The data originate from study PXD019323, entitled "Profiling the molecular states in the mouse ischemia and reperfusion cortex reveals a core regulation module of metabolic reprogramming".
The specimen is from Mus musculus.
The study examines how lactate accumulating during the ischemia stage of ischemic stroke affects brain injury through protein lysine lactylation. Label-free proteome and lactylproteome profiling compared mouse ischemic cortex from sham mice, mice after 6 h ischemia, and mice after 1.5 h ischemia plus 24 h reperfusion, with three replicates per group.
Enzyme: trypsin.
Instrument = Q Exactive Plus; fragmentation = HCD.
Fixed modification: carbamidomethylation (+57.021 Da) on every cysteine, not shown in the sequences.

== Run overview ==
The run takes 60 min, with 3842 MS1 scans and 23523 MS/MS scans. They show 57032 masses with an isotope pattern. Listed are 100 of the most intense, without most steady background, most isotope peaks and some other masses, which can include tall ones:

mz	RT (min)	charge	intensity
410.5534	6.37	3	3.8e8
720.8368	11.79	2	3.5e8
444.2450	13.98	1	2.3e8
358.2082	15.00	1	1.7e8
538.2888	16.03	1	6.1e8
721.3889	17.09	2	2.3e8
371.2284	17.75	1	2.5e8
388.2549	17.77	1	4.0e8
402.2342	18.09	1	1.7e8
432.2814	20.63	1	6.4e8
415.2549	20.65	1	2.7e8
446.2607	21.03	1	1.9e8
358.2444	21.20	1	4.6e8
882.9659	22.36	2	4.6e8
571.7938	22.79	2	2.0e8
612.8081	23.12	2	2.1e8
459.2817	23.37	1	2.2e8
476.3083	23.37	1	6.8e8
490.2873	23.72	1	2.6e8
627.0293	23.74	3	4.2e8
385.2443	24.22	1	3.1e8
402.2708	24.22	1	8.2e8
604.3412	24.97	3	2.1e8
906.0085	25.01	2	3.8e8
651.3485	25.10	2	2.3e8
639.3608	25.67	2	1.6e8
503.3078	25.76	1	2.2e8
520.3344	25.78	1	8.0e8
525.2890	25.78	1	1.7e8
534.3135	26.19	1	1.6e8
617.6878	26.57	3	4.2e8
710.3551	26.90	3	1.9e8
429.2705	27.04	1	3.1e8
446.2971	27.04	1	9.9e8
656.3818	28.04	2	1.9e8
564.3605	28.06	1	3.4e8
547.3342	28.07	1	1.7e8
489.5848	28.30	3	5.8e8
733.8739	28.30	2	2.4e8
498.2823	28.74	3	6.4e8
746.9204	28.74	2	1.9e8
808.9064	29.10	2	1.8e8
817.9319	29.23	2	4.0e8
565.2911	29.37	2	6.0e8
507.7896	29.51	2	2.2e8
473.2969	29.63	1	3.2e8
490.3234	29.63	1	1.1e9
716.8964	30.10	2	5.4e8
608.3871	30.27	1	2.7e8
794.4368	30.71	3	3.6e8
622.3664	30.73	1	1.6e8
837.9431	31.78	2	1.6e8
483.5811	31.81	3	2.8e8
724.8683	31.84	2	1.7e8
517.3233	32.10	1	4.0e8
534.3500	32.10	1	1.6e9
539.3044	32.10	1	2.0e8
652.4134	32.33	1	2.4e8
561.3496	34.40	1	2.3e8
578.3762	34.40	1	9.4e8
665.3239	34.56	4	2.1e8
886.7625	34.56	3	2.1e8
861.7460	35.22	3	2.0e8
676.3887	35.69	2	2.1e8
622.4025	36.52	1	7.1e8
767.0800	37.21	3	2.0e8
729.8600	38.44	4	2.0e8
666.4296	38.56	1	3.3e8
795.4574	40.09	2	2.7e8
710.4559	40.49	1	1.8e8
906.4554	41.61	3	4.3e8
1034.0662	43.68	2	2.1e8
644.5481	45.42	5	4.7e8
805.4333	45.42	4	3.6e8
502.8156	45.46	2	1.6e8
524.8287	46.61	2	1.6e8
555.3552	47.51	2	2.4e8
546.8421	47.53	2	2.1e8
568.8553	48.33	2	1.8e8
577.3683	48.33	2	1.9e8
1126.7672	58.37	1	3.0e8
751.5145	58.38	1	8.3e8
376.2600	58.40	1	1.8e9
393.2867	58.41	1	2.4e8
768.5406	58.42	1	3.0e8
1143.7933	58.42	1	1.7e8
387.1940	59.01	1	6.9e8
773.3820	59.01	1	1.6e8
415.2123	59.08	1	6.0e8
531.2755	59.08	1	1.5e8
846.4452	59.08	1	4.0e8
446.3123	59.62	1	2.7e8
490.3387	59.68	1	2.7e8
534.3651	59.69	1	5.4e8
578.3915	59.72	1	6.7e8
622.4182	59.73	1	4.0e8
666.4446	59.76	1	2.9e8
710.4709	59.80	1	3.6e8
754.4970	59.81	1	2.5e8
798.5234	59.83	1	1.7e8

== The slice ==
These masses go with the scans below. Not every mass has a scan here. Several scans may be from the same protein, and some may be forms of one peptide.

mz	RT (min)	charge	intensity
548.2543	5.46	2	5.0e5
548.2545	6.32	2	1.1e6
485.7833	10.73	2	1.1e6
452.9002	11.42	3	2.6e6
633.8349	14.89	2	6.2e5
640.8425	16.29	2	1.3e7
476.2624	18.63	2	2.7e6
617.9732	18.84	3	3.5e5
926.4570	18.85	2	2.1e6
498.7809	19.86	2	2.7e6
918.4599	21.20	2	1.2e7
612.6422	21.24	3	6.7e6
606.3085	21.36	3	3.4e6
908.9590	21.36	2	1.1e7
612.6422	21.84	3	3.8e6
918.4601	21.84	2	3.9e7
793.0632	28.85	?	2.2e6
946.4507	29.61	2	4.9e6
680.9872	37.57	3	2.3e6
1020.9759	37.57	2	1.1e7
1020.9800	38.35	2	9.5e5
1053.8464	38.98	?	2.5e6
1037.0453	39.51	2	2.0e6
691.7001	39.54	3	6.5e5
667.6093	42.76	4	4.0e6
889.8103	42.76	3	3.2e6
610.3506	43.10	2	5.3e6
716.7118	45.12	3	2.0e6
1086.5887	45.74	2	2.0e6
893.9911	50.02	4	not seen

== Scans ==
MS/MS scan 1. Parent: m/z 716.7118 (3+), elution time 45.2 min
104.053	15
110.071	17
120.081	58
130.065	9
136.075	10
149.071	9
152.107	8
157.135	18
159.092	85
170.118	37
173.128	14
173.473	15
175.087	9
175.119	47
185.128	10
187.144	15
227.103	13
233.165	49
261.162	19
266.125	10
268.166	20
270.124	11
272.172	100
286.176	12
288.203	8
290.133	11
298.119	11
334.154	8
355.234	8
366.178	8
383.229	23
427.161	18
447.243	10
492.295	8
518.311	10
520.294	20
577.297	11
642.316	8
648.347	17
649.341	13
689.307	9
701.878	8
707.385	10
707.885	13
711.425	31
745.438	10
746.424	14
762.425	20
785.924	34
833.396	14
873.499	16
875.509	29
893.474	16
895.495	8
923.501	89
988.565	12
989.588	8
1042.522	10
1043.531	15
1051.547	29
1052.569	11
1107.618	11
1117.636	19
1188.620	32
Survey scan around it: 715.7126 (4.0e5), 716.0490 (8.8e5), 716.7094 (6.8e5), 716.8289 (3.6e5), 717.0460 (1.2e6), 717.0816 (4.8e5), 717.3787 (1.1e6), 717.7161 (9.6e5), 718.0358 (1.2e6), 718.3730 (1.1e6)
Annotation:
- 104.053: immonium M
- 110.071: immonium H
- 120.081: immonium F
- 136.075: immonium Y
- 159.092: immonium W
- 175.119: y1
- 233.165: a2
- 261.162: b2
- 266.125: internal HQ
- 286.176: internal AK[hydroxyisobutyryl]
- 288.203: y2
- 334.154: internal FW
- 383.229: internal PAK[hydroxyisobutyryl]
- 447.243: b3
- 648.347: internal PAK[hydroxyisobutyryl]HQ
- 701.878: y10^2
- 711.425: y5
- 785.924: y12^2
- 923.501: y7
- 1188.620: y9
Likeliest peptide: LFWMPAK[hydroxyisobutyryl]HQPDFIYLR
Match confidence: fairly high
Lower-ranked matches: none found

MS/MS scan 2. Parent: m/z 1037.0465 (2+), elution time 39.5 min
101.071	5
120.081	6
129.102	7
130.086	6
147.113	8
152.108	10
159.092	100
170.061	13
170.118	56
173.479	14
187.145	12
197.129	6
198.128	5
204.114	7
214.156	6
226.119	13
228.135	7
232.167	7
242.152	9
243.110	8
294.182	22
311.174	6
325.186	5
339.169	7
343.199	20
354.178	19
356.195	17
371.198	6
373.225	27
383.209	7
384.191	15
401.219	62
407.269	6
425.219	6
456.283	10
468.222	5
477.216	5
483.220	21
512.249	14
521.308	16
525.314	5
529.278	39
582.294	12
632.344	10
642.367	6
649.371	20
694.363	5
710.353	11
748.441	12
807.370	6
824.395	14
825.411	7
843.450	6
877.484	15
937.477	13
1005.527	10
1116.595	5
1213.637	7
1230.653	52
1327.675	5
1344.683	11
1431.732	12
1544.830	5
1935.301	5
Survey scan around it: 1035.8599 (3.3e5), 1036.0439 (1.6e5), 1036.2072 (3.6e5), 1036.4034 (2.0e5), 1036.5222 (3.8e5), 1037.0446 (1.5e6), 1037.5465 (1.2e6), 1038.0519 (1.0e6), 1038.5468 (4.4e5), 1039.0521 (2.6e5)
Annotation:
- 101.071: immonium Q
- 120.081: immonium F
- 129.102: y1-18
- 130.086: y1-17
- 147.113: y1
- 159.092: immonium W
- 214.156: internal QL-28
- 226.119: internal PQ
- 228.135: internal VQ
- 242.152: internal QL
- 243.110: internal QN
- 294.182: y2
- 343.199: internal K[hydroxyisobutyryl]Q
- 354.178: internal PQQ
- 356.195: internal QNI
- 373.225: a2
- 383.209: b2-18
- 384.191: b2-17
- 401.219: b2
- 407.269: y3
- 456.283: internal K[hydroxyisobutyryl]QL
- 468.222: internal NPQQ
- 483.220: internal PQQE
- 512.249: b3-17
- 521.308: y4
- 529.278: b3
- 582.294: internal PQQEV
- 632.344: y5-17
- 642.367: b4
- 649.371: y5
- 710.353: internal PQQEVQ
- 748.441: y6
- 825.411: b6-18
- 843.450: b6
- 877.484: y7
- 1005.527: y8
- 1116.595: y9-17
- 1213.637: y10-17
- 1230.653: y10
- 1327.675: y11-17
- 1344.683: y11
- 1431.732: y12
- 1544.830: y13
Likeliest peptide: WK[hydroxyisobutyryl]QLSNPQQEVQNIFK
Match confidence: fairly high
Lower-ranked matches: none found

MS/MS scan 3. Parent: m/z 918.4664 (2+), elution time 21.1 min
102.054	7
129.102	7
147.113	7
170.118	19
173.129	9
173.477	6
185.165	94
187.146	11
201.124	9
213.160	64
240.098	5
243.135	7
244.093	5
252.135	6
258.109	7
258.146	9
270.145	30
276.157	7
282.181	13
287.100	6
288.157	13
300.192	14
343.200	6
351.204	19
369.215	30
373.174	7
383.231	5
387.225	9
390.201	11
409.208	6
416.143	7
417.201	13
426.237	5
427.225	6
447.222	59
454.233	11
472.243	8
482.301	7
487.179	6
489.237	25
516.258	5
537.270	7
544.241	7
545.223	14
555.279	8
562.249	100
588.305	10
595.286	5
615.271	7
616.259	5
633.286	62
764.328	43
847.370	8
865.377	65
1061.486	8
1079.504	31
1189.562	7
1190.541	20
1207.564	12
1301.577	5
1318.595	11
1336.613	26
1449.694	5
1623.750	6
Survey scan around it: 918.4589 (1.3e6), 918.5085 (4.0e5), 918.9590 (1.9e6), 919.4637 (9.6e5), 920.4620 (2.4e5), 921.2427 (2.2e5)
Annotation:
- 102.054: immonium E
- 129.102: y1-18
- 147.113: y1
- 173.129: internal IS-28
- 185.165: a2
- 201.124: internal IS
- 213.160: b2
- 240.098: internal EQ-18
- 243.135: internal IE
- 244.093: internal NE
- 258.109: internal EQ
- 258.146: y2-18
- 270.145: internal ISS-18
- 276.157: y2
- 282.181: b3-18
- 287.100: internal DGN
- 288.157: internal ISS
- 300.192: b3
- 343.200: internal QK[hydroxyisobutyryl]
- 369.215: b4-18
- 373.174: y3-17
- 387.225: b4
- 390.201: y3
- 416.143: internal DGNE
- 417.201: internal SSIE
- 447.222: y4
- 454.233: internal EQK[hydroxyisobutyryl]-18
- 472.243: internal EQK[hydroxyisobutyryl]
- 482.301: b5-18
- 544.241: y5-18
- 545.223: y5-17
- 562.249: y5
- 595.286: y10-18^2
- 615.271: y6-18
- 616.259: y6-17
- 633.286: y6
- 764.328: y7
- 847.370: y8-18
- 865.377: y8
- 1079.504: y9
- 1189.562: y10-18
- 1190.541: y10-17
- 1207.564: y10
- 1318.595: y11-18
- 1336.613: y11
- 1449.694: y12
- 1623.750: y14
Likeliest peptide: VISSIEQK[hydroxyisobutyryl]TMADGNEK
Match confidence: fairly high
Lower-ranked matches: none found

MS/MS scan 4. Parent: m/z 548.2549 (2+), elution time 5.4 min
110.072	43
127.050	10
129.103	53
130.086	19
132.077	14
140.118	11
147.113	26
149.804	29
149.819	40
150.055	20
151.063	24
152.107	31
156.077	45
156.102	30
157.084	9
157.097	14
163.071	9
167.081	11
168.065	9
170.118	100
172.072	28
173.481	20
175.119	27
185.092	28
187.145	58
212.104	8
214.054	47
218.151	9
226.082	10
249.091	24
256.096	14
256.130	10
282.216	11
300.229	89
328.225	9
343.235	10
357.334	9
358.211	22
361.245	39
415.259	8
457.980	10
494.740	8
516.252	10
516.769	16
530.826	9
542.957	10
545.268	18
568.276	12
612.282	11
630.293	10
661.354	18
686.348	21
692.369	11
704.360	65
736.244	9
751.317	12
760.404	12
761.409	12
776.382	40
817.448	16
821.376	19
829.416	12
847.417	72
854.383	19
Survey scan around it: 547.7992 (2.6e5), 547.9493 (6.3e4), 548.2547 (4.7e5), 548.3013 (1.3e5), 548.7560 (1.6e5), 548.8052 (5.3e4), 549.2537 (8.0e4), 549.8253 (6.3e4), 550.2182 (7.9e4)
Annotation:
- 129.103: y1-18
- 130.086: y1-17
- 147.113: y1
- 185.092: b2-64
- 249.091: b2
- 256.130: b3-64
- 343.235: y2-18
- 361.245: y2
- 516.252: prec-64^2
- 661.354: y5
- 776.382: y6
- 847.417: y7
Likeliest peptide: TM[Oxidation]ADGNEK[hydroxyisobutyryl]K
Match confidence: fairly high
Lower-ranked matches: none found

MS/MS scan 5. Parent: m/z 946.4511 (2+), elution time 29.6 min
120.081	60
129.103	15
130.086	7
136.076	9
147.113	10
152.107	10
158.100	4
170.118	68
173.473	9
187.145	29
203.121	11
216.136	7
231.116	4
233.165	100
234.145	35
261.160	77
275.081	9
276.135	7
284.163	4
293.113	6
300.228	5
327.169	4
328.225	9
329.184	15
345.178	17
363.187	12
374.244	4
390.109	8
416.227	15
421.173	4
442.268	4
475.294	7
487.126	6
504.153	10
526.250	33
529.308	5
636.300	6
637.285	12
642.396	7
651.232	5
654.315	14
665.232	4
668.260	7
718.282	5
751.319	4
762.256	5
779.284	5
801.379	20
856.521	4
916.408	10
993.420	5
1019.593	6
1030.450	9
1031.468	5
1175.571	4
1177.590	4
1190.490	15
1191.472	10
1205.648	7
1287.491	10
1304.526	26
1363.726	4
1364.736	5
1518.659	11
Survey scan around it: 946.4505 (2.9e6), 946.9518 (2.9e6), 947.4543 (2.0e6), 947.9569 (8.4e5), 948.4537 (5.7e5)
Annotation:
- 120.081: immonium F
- 129.103: y1-18
- 130.086: y1-17
- 136.076: immonium Y
- 147.113: y1
- 216.136: y2-18
- 233.165: a2
- 234.145: y2
- 261.160: b2
- 275.081: internal NC
- 276.135: internal FQ
- 293.113: internal YE
- 300.228: internal IK[hydroxyisobutyryl]-28
- 328.225: internal IK[hydroxyisobutyryl]
- 329.184: internal K[hydroxyisobutyryl]N
- 345.178: y3-18
- 363.187: y3
- 374.244: b3
- 390.109: internal CND
- 421.173: internal QYE
- 442.268: internal IK[hydroxyisobutyryl]N
- 504.153: internal NCND
- 526.250: y4
- 636.300: y5-18
- 637.285: y5-17
- 654.315: y5
- 751.319: y11-17^2
- 801.379: y6
- 916.408: y7
- 1030.450: y8
- 1190.490: y9
- 1287.491: y10-17
- 1304.526: y10
- 1518.659: y11
Likeliest peptide: FLIK[hydroxyisobutyryl]NCNDFQYESK
Match confidence: fairly high
Lower-ranked matches: none found

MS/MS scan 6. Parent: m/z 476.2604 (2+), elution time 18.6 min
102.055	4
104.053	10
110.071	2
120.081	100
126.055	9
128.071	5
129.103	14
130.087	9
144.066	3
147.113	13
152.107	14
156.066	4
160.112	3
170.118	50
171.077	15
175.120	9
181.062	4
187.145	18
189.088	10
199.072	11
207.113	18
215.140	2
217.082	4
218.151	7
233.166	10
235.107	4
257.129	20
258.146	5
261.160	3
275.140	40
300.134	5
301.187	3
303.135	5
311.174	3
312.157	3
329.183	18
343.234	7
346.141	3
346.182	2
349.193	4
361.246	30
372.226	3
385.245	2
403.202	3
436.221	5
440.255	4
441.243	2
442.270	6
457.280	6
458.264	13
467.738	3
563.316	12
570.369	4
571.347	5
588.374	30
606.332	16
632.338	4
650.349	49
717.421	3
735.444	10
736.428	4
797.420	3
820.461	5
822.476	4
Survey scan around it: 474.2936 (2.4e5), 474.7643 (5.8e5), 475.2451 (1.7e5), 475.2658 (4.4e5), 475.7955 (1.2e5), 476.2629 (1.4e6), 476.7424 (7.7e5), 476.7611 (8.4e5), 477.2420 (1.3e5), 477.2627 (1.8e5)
Annotation: none made
Likeliest peptide: unidentified

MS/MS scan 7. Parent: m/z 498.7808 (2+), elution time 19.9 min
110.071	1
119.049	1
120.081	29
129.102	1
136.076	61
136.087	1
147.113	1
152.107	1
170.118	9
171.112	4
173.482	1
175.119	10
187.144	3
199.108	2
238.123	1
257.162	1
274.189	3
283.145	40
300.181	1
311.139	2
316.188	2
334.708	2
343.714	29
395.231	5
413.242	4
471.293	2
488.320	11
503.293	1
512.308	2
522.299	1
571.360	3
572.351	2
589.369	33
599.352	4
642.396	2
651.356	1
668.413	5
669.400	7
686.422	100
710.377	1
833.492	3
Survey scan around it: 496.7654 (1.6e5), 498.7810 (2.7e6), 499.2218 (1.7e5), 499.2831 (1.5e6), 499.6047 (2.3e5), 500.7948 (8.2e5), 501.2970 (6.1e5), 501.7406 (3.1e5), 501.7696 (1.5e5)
Annotation:
- 120.081: immonium F
- 136.076: immonium Y
- 171.112: internal PT-28
- 175.119: y1
- 199.108: internal PT
- 257.162: y2-17
- 274.189: y2
- 283.145: a2
- 311.139: b2
- 316.188: internal TK[hydroxyisobutyryl]
- 334.708: y5-18^2
- 343.714: y5^2
- 395.231: internal PTK[hydroxyisobutyryl]-18
- 413.242: internal PTK[hydroxyisobutyryl]
- 471.293: y3-17
- 488.320: y3
- 512.308: internal PTK[hydroxyisobutyryl]V
- 571.360: y4-18
- 589.369: y4
- 668.413: y5-18
- 669.400: y5-17
- 686.422: y5
- 833.492: y6
Likeliest peptide: YFPTK[hydroxyisobutyryl]VR
Match confidence: fairly high
Lower-ranked matches: none found

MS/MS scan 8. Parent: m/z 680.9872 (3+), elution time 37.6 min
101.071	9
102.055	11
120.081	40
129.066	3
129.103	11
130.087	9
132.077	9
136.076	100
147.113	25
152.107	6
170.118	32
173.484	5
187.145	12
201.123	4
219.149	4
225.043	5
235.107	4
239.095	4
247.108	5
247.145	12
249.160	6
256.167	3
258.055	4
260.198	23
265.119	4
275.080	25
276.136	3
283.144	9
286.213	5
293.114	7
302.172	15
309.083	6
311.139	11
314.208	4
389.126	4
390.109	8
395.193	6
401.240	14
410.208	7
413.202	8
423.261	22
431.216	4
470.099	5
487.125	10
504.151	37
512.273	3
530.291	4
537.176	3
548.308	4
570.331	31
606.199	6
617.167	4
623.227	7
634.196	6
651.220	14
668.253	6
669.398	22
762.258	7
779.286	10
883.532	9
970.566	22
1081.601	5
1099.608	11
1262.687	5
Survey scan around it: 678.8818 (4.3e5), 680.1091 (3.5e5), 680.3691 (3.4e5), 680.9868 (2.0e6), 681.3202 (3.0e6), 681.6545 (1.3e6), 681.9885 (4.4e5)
Annotation:
- 101.071: immonium Q
- 102.055: immonium E
- 120.081: immonium F
- 129.103: y1-18
- 130.087: y1-17
- 136.076: immonium Y
- 147.113: y1
- 219.149: internal VF-28
- 247.145: internal VF
- 258.055: b2-17
- 260.198: y2
- 265.119: internal YE-28
- 275.080: b2
- 276.136: internal FQ
- 283.144: internal FY-28
- 286.213: internal K[hydroxyisobutyryl]V-28
- 293.114: internal YE
- 302.172: internal SK[hydroxyisobutyryl]
- 311.139: internal FY
- 314.208: internal K[hydroxyisobutyryl]V
- 389.126: b3
- 390.109: internal CND
- 401.240: internal SK[hydroxyisobutyryl]V
- 410.208: internal VFY
- 413.202: internal ESK[hydroxyisobutyryl]-18
- 423.261: y3
- 431.216: internal ESK[hydroxyisobutyryl]
- 487.125: b4-17
- 504.151: b4
- 537.176: internal CNDF
- 548.308: internal SK[hydroxyisobutyryl]VF
- 570.331: y4
- 623.227: a5
- 634.196: b5-17
- 651.220: b5
- 669.398: y5
- 762.258: b6-17
- 779.286: b6
- 883.532: y6
- 970.566: y7
- 1081.601: y8-18
- 1099.608: y8
Likeliest peptide: NCNDFQYESK[hydroxyisobutyryl]VFYLK
Match confidence: fairly high
Lower-ranked matches: none found

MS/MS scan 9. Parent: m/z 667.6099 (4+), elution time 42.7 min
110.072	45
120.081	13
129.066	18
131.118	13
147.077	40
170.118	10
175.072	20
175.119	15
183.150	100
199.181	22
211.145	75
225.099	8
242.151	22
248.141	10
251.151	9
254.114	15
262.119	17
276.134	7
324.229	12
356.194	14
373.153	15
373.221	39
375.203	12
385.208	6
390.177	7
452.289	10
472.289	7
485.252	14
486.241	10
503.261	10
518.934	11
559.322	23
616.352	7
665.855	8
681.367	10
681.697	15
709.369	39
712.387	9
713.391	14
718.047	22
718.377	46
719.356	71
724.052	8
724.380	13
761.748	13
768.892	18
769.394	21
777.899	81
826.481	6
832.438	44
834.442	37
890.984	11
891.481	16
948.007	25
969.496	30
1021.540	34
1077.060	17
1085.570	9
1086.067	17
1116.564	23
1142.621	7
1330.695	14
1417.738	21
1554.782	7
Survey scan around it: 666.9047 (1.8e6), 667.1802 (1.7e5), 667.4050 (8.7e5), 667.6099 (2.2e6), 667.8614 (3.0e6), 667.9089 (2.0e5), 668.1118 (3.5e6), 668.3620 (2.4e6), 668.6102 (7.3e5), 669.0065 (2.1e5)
Annotation:
- 110.072: immonium H
- 120.081: immonium F
- 147.077: a2
- 175.072: b2
- 175.119: y1
- 183.150: internal PL-28
- 211.145: internal PL
- 225.099: internal HS
- 242.151: internal IQ
- 248.141: internal QF-28
- 251.151: internal LH
- 254.114: b3-18
- 262.119: internal FN
- 276.134: internal QF
- 324.229: internal PLI
- 356.194: y3-17
- 373.221: y3
- 375.203: internal FNL
- 385.208: b4
- 390.177: internal QFN
- 452.289: internal PLIQ
- 472.289: y4
- 485.252: y8^2
- 503.261: internal IQFN
- 518.934: y12^3
- 559.322: y5
- 665.855: y10^2
- 681.367: y16^3
- 681.697: y16^3 iso1
- 709.369: y11^2
- 719.356: y6
- 724.052: y17^3
- 724.380: y17^3 iso1
- 761.748: y18^3
- 768.892: y12-18^2
- 769.394: y12-17^2
- 777.899: y12^2
- 832.438: y7
- 834.442: y13^2
- 890.984: y14^2
- 891.481: y14^2 iso1
- 948.007: y15^2
- 969.496: y8
- 1021.540: y16^2
- 1077.060: y17-17^2
- 1085.570: y17^2
- 1086.067: y17^2 iso1
- 1116.564: y9
- 1330.695: y10
- 1417.738: y11
- 1554.782: y12
Likeliest peptide: SSPLIQFNLLHSK[hydroxyisobutyryl]FHLCSVPTR
Match confidence: fairly high
Lower-ranked matches: none found

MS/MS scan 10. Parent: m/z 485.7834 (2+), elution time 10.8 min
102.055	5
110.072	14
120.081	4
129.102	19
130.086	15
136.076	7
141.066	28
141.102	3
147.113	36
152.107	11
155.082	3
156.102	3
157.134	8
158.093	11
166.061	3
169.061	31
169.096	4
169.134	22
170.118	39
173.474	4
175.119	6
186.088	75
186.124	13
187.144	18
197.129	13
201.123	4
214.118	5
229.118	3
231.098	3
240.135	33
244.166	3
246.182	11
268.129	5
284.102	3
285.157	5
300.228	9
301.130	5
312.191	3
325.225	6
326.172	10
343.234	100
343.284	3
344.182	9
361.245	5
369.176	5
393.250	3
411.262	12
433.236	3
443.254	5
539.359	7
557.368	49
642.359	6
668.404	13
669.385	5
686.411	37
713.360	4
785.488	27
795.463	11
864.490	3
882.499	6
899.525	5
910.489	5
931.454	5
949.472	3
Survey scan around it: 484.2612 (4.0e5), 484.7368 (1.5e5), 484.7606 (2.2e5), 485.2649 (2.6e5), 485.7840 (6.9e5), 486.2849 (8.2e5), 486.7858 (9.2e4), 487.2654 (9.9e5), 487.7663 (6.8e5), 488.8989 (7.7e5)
Annotation:
- 102.055: immonium E
- 129.102: y1-18
- 130.086: y1-17
- 147.113: y1
- 158.093: a2
- 169.061: b2-17
- 169.134: internal PV-28
- 186.088: b2
- 186.124: internal NV-28
- 197.129: internal PV
- 201.123: internal VE-28
- 214.118: internal NV
- 229.118: internal VE
- 246.182: y2
- 268.129: b3-17
- 285.157: b3
- 312.191: internal K[hydroxyisobutyryl]P
- 325.225: y3-18
- 326.172: internal EK[hydroxyisobutyryl]-18
- 343.234: y3
- 344.182: internal EK[hydroxyisobutyryl]
- 411.262: internal K[hydroxyisobutyryl]PV
- 443.254: internal VEK[hydroxyisobutyryl]
- 539.359: y4-18
- 557.368: y4
- 668.404: y5-18
- 669.385: y5-17
- 686.411: y5
- 785.488: y6
- 882.499: y7-17
- 899.525: y7
Likeliest peptide: ANVEK[hydroxyisobutyryl]PVK
Match confidence: fairly high
Lower-ranked matches: none found

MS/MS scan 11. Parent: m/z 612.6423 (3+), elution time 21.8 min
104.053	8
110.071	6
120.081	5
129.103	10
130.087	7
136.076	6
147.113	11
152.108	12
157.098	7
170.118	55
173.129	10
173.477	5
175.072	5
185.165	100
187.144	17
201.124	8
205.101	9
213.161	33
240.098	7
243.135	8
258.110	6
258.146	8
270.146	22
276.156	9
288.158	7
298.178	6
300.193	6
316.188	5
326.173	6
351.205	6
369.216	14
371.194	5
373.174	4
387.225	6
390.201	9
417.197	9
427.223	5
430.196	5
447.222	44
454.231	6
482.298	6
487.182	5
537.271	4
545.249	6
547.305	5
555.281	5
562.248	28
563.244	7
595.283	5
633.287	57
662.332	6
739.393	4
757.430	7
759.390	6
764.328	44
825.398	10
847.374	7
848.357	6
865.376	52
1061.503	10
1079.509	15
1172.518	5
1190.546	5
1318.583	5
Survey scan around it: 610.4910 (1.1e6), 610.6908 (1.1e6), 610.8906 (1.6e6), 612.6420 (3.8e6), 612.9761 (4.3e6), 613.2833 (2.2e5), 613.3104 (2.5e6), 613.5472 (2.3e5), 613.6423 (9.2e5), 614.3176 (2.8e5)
The same neutral mass as scan 3, at another charge. Shared peaks include scan 3's y2, y3, y4, y5, y6, y7, y8 and y9.
Annotation:
- 104.053: immonium M
- 129.103: y1-18
- 130.087: y1-17
- 147.113: y1
- 173.129: internal IS-28
- 175.072: internal SS
- 185.165: a2
- 201.124: internal IS
- 213.161: b2
- 240.098: internal EQ-18
- 243.135: internal IE
- 258.110: internal EQ
- 258.146: y2-18
- 270.146: internal ISS-18
- 276.156: y2
- 288.158: internal ISS
- 298.178: internal K[hydroxyisobutyryl]T-18
- 300.193: b3
- 316.188: internal K[hydroxyisobutyryl]T
- 369.216: b4-18
- 371.194: internal IEQ
- 373.174: y3-17
- 387.225: b4
- 390.201: y3
- 417.197: internal SSIE
- 430.196: y4-17
- 447.222: y4
- 482.298: b5-18
- 562.248: y5
- 595.283: y10-18^2
- 633.287: y6
- 764.328: y7
- 848.357: y8-17
- 865.376: y8
- 1061.503: y9-18
- 1079.509: y9
- 1190.546: y10-17
Likeliest peptide: VISSIEQK[hydroxyisobutyryl]TMADGNEK
Match confidence: fairly high
Lower-ranked matches: none found

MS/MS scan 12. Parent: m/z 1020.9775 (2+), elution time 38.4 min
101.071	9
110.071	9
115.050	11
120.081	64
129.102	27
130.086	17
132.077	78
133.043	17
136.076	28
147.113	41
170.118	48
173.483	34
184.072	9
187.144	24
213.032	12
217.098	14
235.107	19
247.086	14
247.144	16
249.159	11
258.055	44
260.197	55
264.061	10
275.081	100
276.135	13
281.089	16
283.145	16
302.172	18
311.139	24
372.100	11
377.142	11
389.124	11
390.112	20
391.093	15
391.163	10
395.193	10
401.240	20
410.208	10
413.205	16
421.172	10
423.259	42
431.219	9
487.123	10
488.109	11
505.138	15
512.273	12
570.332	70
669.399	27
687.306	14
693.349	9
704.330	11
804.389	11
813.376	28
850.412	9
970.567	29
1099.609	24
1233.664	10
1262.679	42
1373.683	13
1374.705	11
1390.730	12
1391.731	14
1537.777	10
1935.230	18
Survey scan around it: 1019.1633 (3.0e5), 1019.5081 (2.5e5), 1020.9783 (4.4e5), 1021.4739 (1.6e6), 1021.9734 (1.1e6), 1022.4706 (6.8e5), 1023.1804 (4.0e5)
The same neutral mass as scan 8, at another charge. Recurring here: that scan's b3, y1, y2, y3, y4, y5, y7 and y8.
Annotation:
- 101.071: immonium Q
- 120.081: immonium F
- 129.102: y1-18
- 130.086: y1-17
- 133.043: immonium C(cam)
- 136.076: immonium Y
- 147.113: y1
- 247.086: a2
- 247.144: internal VF
- 258.055: b2-17
- 260.197: y2
- 275.081: b2
- 276.135: internal FQ
- 283.145: internal FY-28
- 302.172: internal SK[hydroxyisobutyryl]
- 311.139: internal FY
- 372.100: b3-17
- 389.124: b3
- 390.112: internal CND
- 391.163: internal DFQ
- 401.240: internal SK[hydroxyisobutyryl]V
- 410.208: internal VFY
- 421.172: internal QYE
- 423.259: y3
- 487.123: b4-17
- 570.332: y4
- 669.399: y5
- 970.567: y7
- 1099.609: y8
- 1262.679: y9
- 1373.683: y10-17
- 1390.730: y10
- 1391.731: y10 iso1
- 1537.777: y11
Likeliest peptide: NCNDFQYESK[hydroxyisobutyryl]VFYLK
Match confidence: fairly high
Lower-ranked matches: none found

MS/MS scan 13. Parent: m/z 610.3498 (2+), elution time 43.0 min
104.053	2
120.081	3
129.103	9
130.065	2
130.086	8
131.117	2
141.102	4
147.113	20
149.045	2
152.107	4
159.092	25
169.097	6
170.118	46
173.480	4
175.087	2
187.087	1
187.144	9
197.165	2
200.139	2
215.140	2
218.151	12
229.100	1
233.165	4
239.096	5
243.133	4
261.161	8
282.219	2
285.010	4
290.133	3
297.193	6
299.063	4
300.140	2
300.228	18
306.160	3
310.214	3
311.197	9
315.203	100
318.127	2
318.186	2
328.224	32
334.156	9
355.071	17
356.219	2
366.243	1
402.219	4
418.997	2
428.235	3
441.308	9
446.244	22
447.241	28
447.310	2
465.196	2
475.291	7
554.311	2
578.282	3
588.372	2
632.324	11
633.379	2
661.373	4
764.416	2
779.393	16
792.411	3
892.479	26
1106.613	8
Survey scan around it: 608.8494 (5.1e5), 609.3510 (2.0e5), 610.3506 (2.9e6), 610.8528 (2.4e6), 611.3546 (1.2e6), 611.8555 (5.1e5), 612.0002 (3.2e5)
Annotation:
- 104.053: immonium M
- 120.081: immonium F
- 129.103: y1-18
- 130.086: y1-17
- 141.102: internal PA-28
- 147.113: y1
- 159.092: immonium W
- 169.097: internal PA
- 200.139: y2-18
- 218.151: y2
- 229.100: internal MP
- 233.165: internal LF-28
- 261.161: internal LF
- 290.133: internal WM-28
- 297.193: y3-18
- 300.140: internal MPA
- 300.228: a2
- 306.160: internal FW-28
- 310.214: b2-18
- 311.197: b2-17
- 315.203: y3
- 318.127: internal WM
- 328.224: b2
- 334.156: internal FW
- 428.235: y4-18
- 441.308: b3
- 446.244: y4
- 447.241: internal LFW
- 465.196: internal FWM
- 475.291: internal K[hydroxyisobutyryl]LF
- 578.282: internal LFWM
- 588.372: b4
- 632.324: y5
- 661.373: internal K[hydroxyisobutyryl]LFW
- 779.393: y6
- 892.479: y7
- 1106.613: y8
Likeliest peptide: IK[hydroxyisobutyryl]LFWMPAK
Match confidence: fairly high
Lower-ranked matches: none found

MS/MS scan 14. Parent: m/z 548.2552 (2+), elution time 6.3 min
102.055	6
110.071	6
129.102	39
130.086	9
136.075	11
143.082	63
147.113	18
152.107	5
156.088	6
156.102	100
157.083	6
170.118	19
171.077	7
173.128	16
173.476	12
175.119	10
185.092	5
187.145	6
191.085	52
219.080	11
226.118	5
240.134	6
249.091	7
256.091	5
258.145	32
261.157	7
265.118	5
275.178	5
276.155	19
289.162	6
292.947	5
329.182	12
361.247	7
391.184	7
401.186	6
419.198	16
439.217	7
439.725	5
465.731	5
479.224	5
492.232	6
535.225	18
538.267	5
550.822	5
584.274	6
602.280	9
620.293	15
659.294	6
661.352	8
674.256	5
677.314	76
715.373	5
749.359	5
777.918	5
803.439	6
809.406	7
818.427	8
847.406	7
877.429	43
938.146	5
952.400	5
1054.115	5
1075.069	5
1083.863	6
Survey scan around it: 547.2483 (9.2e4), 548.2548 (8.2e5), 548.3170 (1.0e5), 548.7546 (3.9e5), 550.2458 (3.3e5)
Annotation:
- 102.055: immonium E
- 129.102: y1-18
- 130.086: y1-17
- 147.113: y1
- 185.092: b2-64
- 249.091: b2
- 361.247: y2
- 661.352: y5
- 847.406: y7
Likeliest peptide: TM[Oxidation]ADGNEK[hydroxyisobutyryl]K
Match confidence: low
Lower-ranked matches: none found

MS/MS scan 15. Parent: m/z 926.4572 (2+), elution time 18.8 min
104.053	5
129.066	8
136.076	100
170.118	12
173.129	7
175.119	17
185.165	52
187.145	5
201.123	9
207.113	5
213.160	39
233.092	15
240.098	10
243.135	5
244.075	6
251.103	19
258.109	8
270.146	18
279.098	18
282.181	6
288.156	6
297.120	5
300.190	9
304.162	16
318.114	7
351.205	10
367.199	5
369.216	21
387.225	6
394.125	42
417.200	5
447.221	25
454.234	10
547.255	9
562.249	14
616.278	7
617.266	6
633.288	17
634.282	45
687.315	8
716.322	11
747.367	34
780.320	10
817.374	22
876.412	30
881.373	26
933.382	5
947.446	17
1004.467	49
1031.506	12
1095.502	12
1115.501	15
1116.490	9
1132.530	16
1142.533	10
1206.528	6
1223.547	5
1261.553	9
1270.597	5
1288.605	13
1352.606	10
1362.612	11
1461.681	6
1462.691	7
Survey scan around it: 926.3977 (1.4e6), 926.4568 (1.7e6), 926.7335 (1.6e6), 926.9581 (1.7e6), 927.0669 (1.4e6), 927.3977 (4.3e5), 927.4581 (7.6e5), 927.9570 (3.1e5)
Compared with scan 3, this peptide measures about 15.98 Da heavier. Shared peaks include that scan's b2, b3, b4, y4, y5 and y6. Moved by the same mass: that scan's y7 to 780.320, y8 to 881.373, y9 to 1095.502, y10 to 1223.547, y11 to 1352.606.
Annotation:
- 104.053: immonium M
- 185.165: a2
- 213.160: b2
- 270.146: internal ISS-18
- 282.181: b3-18
- 288.156: internal ISS
- 300.190: b3
- 369.216: b4-18
- 387.225: b4
- 417.200: internal SSIE
- 447.221: y4
- 562.249: y5
- 633.288: y6
- 716.322: y7-64
- 780.320: y7
- 817.374: y8-64
- 881.373: y8
- 1031.506: y9-64
- 1095.502: y9
- 1206.528: y10-17
- 1223.547: y10
- 1288.605: y11-64
- 1352.606: y11
Likeliest peptide: VISSIEQK[hydroxyisobutyryl]TM[Oxidation]ADGNEK
Match confidence: fairly high
Lower-ranked matches: none found

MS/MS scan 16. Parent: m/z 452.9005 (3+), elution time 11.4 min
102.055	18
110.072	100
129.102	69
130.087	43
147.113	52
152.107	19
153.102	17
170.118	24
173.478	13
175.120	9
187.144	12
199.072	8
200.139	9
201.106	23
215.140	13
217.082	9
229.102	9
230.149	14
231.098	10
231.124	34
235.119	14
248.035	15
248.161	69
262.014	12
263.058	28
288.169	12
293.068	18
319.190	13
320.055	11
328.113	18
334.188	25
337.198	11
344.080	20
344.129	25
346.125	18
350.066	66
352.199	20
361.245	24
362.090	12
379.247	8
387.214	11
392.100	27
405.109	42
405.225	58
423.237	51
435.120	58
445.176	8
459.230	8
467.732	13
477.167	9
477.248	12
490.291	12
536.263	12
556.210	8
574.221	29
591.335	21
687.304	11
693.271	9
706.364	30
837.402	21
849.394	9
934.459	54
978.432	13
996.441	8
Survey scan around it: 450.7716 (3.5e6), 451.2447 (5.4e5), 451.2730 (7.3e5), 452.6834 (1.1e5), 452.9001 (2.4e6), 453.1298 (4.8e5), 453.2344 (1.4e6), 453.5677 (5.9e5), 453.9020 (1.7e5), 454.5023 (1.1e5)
Annotation:
- 102.055: immonium E
- 110.072: immonium H
- 129.102: y1-18
- 130.087: y1-17
- 147.113: y1
- 187.144: internal IT-28
- 199.072: internal DT-18
- 201.106: internal PM-28
- 215.140: internal IT
- 217.082: internal DT
- 229.102: internal PM
- 230.149: y2-18
- 231.098: internal TE
- 235.119: internal HP
- 248.161: y2
- 328.113: internal DTE-18
- 344.129: internal PMD
- 346.125: internal DTE
- 352.199: internal K[hydroxyisobutyryl]H
- 361.245: y3
- 405.225: b3-18
- 423.237: b3
- 445.176: internal PMDT
- 467.732: y8^2
- 477.167: internal MDTE
- 490.291: y4
- 536.263: y9^2
- 574.221: internal PMDTE
- 591.335: y5
- 687.304: internal PMDTEI
- 706.364: y6
- 837.402: y7
- 849.394: b7-18
- 934.459: y8
- 978.432: b8-18
- 996.441: b8
Likeliest peptide: AK[hydroxyisobutyryl]HPMDTEITK
Match confidence: medium
Lower-ranked matches: none found

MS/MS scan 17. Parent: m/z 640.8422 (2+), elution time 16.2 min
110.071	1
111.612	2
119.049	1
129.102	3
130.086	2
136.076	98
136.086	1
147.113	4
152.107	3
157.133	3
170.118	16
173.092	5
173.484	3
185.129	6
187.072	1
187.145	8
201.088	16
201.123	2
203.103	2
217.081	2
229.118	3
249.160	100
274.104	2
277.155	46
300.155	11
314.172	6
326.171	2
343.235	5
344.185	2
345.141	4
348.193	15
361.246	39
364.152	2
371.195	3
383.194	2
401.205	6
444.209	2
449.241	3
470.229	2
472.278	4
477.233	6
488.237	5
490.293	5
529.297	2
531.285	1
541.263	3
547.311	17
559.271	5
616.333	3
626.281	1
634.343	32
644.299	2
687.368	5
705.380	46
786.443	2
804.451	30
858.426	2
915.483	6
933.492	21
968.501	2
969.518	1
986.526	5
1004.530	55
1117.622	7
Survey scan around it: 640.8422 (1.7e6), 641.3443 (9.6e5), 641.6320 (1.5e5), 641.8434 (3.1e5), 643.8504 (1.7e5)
Annotation:
- 129.102: y1-18
- 130.086: y1-17
- 136.076: immonium Y
- 147.113: y1
- 157.133: internal LA-28
- 173.092: internal AE-28
- 185.129: internal LA
- 187.072: internal GE
- 201.088: internal AE
- 201.123: internal EV-28
- 229.118: internal EV
- 249.160: a2
- 274.104: internal SGE
- 277.155: b2
- 300.155: internal AEV
- 314.172: internal LAE
- 343.235: y2-18
- 344.185: y6-18^2
- 345.141: internal ASGE
- 348.193: b3
- 361.246: y2
- 371.195: internal AEVA
- 383.194: internal GEK[hydroxyisobutyryl]-18
- 401.205: internal GEK[hydroxyisobutyryl]
- 449.241: a4
- 472.278: y3-18
- 477.233: b4
- 488.237: internal SGEK[hydroxyisobutyryl]
- 490.293: y3
- 529.297: y4-18
- 547.311: y4
- 559.271: b10-17^2
- 616.333: y5-18
- 634.343: y5
- 687.368: y6-18
- 705.380: y6
- 786.443: y7-18
- 804.451: y7
- 915.483: y8-18
- 933.492: y8
- 986.526: y9-18
- 1004.530: y9
- 1117.622: y10
Likeliest peptide: YLAEVASGEK[hydroxyisobutyryl]K
Match confidence: fairly high
Lower-ranked matches: none found

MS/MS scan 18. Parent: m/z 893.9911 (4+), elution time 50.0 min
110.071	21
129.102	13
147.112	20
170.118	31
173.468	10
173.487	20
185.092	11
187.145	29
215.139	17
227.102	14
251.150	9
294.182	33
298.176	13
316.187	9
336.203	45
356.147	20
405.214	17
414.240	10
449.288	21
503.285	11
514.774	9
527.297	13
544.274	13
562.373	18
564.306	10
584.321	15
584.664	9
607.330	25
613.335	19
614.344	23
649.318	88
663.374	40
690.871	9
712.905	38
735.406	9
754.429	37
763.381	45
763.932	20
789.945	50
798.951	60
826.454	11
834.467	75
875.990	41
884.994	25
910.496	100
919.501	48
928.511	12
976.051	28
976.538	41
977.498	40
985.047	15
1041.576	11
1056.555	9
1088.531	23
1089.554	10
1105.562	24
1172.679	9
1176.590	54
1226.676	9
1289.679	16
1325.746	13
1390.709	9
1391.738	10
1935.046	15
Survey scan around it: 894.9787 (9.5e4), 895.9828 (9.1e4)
Annotation:
- 110.071: immonium H
- 129.102: y1-18
- 147.112: y1
- 187.145: internal IT-28
- 215.139: internal IT
- 227.102: internal PE
- 251.150: internal HL
- 294.182: y2
- 298.176: internal ITT-18
- 316.187: internal ITT
- 336.203: b3
- 356.147: internal PEE
- 405.214: y3-18
- 449.288: b4
- 544.274: y8-18^2
- 562.373: b5
- 649.318: y5
- 663.374: b12^2
- 712.905: b13^2
- 754.429: b14-18^2
- 789.945: b15-18^2
- 798.951: b15^2
- 834.467: b16^2
- 875.990: b17-18^2
- 884.994: b17^2
- 919.501: b8
- 928.511: b18^2
- 976.051: b19-18^2
- 976.538: b19-17^2
- 977.498: y7
- 985.047: b19^2
- 1041.576: b20^2
- 1056.555: b9
- 1088.531: y8-17
- 1105.562: y8
- 1176.590: y9
- 1226.676: b11
- 1289.679: y10
- 1325.746: b12
- 1390.709: y11
- 1391.738: y25^2
Likeliest peptide: VVHLLNDQHLGVVTAATSLITTLAQK[hydroxyisobutyryl]NPEEFK
Match confidence: fairly high
Lower-ranked matches: none found

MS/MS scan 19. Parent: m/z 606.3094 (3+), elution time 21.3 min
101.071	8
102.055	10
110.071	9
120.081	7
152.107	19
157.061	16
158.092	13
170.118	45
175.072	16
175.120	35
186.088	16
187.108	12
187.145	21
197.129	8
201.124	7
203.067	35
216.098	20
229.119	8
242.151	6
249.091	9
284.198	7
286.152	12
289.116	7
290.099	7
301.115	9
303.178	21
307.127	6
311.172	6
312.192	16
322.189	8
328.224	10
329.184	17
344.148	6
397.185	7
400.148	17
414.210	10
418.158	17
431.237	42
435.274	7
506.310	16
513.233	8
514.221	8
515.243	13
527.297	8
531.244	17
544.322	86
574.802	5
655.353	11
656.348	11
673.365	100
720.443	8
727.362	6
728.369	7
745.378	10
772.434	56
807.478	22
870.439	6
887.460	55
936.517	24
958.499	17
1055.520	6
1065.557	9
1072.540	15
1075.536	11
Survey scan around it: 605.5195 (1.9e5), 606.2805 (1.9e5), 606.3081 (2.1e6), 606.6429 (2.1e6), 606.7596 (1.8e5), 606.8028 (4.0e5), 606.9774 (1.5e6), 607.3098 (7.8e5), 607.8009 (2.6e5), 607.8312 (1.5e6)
Annotation:
- 101.071: immonium Q
- 102.055: immonium E
- 158.092: y1-17
- 175.072: a2
- 175.120: y1
- 186.088: internal NA
- 201.124: internal VE-28
- 203.067: b2
- 216.098: internal SQ
- 229.119: internal VE
- 242.151: internal QL
- 286.152: y2-17
- 290.099: b3
- 301.115: internal NAD
- 303.178: y2
- 328.224: internal LK[hydroxyisobutyryl]
- 329.184: internal K[hydroxyisobutyryl]N
- 344.148: internal DVE
- 400.148: b4-18
- 414.210: y3-17
- 418.158: b4
- 431.237: y3
- 513.233: b5-18
- 514.221: b5-17
- 527.297: y4-17
- 531.244: b5
- 544.322: y4
- 655.353: y5-18
- 673.365: y5
- 727.362: b6-18
- 745.378: b6
- 772.434: y6
- 870.439: y7-17
- 887.460: y7
- 958.499: y8
- 1055.520: y9-17
- 1072.540: y9
Likeliest peptide: SDSQLK[hydroxyisobutyryl]NADVELQQR
Match confidence: fairly high
Lower-ranked matches: none found

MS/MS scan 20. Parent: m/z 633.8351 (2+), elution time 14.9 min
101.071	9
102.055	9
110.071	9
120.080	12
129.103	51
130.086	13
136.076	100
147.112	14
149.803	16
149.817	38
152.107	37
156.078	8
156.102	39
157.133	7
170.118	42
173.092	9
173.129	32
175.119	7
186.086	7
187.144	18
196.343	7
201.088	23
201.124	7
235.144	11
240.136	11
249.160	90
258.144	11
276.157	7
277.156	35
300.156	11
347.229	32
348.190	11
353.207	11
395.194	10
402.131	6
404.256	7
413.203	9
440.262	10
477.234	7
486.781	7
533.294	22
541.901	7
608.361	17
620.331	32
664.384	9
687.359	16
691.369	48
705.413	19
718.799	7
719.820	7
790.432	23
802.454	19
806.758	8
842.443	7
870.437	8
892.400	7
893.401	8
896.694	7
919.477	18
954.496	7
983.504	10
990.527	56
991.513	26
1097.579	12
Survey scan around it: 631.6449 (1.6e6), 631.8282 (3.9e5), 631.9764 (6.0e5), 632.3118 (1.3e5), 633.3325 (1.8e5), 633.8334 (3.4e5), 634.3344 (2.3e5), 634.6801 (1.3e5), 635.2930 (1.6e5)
Relative to scan 17, the neutral mass is about 14.01 Da lighter. Recurring here: scan 17's b2, b3, b4 and y1. Moved by the same mass: that scan's y2 to 347.229, y4 to 533.294, y5 to 620.331, y6 to 691.369, y7 to 790.432.
Annotation:
- 102.055: immonium E
- 129.103: y1-18
- 130.086: y1-17
- 136.076: immonium Y
- 147.112: y1
- 173.092: internal AE-28
- 201.088: internal AE
- 240.136: internal VAS-18
- 249.160: a2
- 258.144: internal VAS
- 277.156: b2
- 300.156: internal AEV
- 347.229: y2
- 348.190: b3
- 477.234: b4
- 533.294: y4
- 620.331: y5
- 691.369: y6
- 790.432: y7
- 919.477: y8
- 990.527: y9
Likeliest peptide: YLAEVASGEK[Lactyl]K
Match confidence: medium
Lower-ranked matches: none found

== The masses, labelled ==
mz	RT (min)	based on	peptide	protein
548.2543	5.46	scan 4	TM[Oxidation]ADGNEK[hydroxyisobutyryl]K	Ywhah
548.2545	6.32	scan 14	TM[Oxidation]ADGNEK[hydroxyisobutyryl]K (only a guess)	Ywhah, if the peptide is right
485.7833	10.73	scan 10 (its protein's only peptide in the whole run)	ANVEK[hydroxyisobutyryl]PVK	Gorasp1 (or a close relative) (rests on one peptide)
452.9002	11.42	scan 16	AK[hydroxyisobutyryl]HPMDTEITK (uncertain)	Ap2a2, if the peptide is right
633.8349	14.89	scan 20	YLAEVASGEK[Lactyl]K (uncertain)	Ywhah, if the peptide is right
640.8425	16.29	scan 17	YLAEVASGEK[hydroxyisobutyryl]K	Ywhah
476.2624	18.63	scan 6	no label	-
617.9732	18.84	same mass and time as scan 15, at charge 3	VISSIEQK[hydroxyisobutyryl]TM[Oxidation]ADGNEK	Ywhah
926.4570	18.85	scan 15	VISSIEQK[hydroxyisobutyryl]TM[Oxidation]ADGNEK	Ywhah
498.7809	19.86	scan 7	YFPTK[hydroxyisobutyryl]VR	Slc4a10 (or a close relative)
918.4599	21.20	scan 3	VISSIEQK[hydroxyisobutyryl]TMADGNEK	Ywhah
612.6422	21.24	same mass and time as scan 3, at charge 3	VISSIEQK[hydroxyisobutyryl]TMADGNEK	Ywhah
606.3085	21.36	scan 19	SDSQLK[hydroxyisobutyryl]NADVELQQR	Ap2a2
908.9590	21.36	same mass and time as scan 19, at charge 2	SDSQLK[hydroxyisobutyryl]NADVELQQR	Ap2a2
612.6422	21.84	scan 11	VISSIEQK[hydroxyisobutyryl]TMADGNEK	Ywhah
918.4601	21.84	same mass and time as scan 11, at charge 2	VISSIEQK[hydroxyisobutyryl]TMADGNEK	Ywhah
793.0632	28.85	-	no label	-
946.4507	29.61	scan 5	FLIK[hydroxyisobutyryl]NCNDFQYESK	Ywhah
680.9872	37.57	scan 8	NCNDFQYESK[hydroxyisobutyryl]VFYLK	Ywhah
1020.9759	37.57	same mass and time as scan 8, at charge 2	NCNDFQYESK[hydroxyisobutyryl]VFYLK	Ywhah
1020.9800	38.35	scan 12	NCNDFQYESK[hydroxyisobutyryl]VFYLK	Ywhah
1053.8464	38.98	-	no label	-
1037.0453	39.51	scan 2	WK[hydroxyisobutyryl]QLSNPQQEVQNIFK	Ap2a2
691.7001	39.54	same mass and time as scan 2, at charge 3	WK[hydroxyisobutyryl]QLSNPQQEVQNIFK	Ap2a2
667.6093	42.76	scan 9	SSPLIQFNLLHSK[hydroxyisobutyryl]FHLCSVPTR	Ap2a2
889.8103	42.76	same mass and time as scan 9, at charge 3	SSPLIQFNLLHSK[hydroxyisobutyryl]FHLCSVPTR	Ap2a2
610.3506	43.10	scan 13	IK[hydroxyisobutyryl]LFWMPAK	Slc4a10
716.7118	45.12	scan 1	LFWMPAK[hydroxyisobutyryl]HQPDFIYLR	Slc4a10
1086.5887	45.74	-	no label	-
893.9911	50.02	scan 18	VVHLLNDQHLGVVTAATSLITTLAQK[hydroxyisobutyryl]NPEEFK	Ap2a2

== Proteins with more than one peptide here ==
- Scans 1, 7 and 13: 3 peptides of Sodium-driven chloride bicarbonate exchanger (Slc4a10, Q5DTL9). These scans cover residues 751-757 and 959-976 of its 1118 residues. 1 of the peptides could also come from a close relative.
- Scans 2, 9, 18 and 19: 4 peptides of AP-2 complex subunit alpha-2 (Ap2a2, P17427). These scans cover residues 192-223, 516-537, 564-578 and 840-855 of its 938 residues. Scan 16 may belong here too.
- Scans 3, 4, 5, 8, 11, 12, 15 and 17: 5 peptides of 14-3-3 protein eta (Ywhah, P68510). These scans cover residues 62-78, 107-125 and 133-143 of its 246 residues. Scans 14 and 20 may belong here too.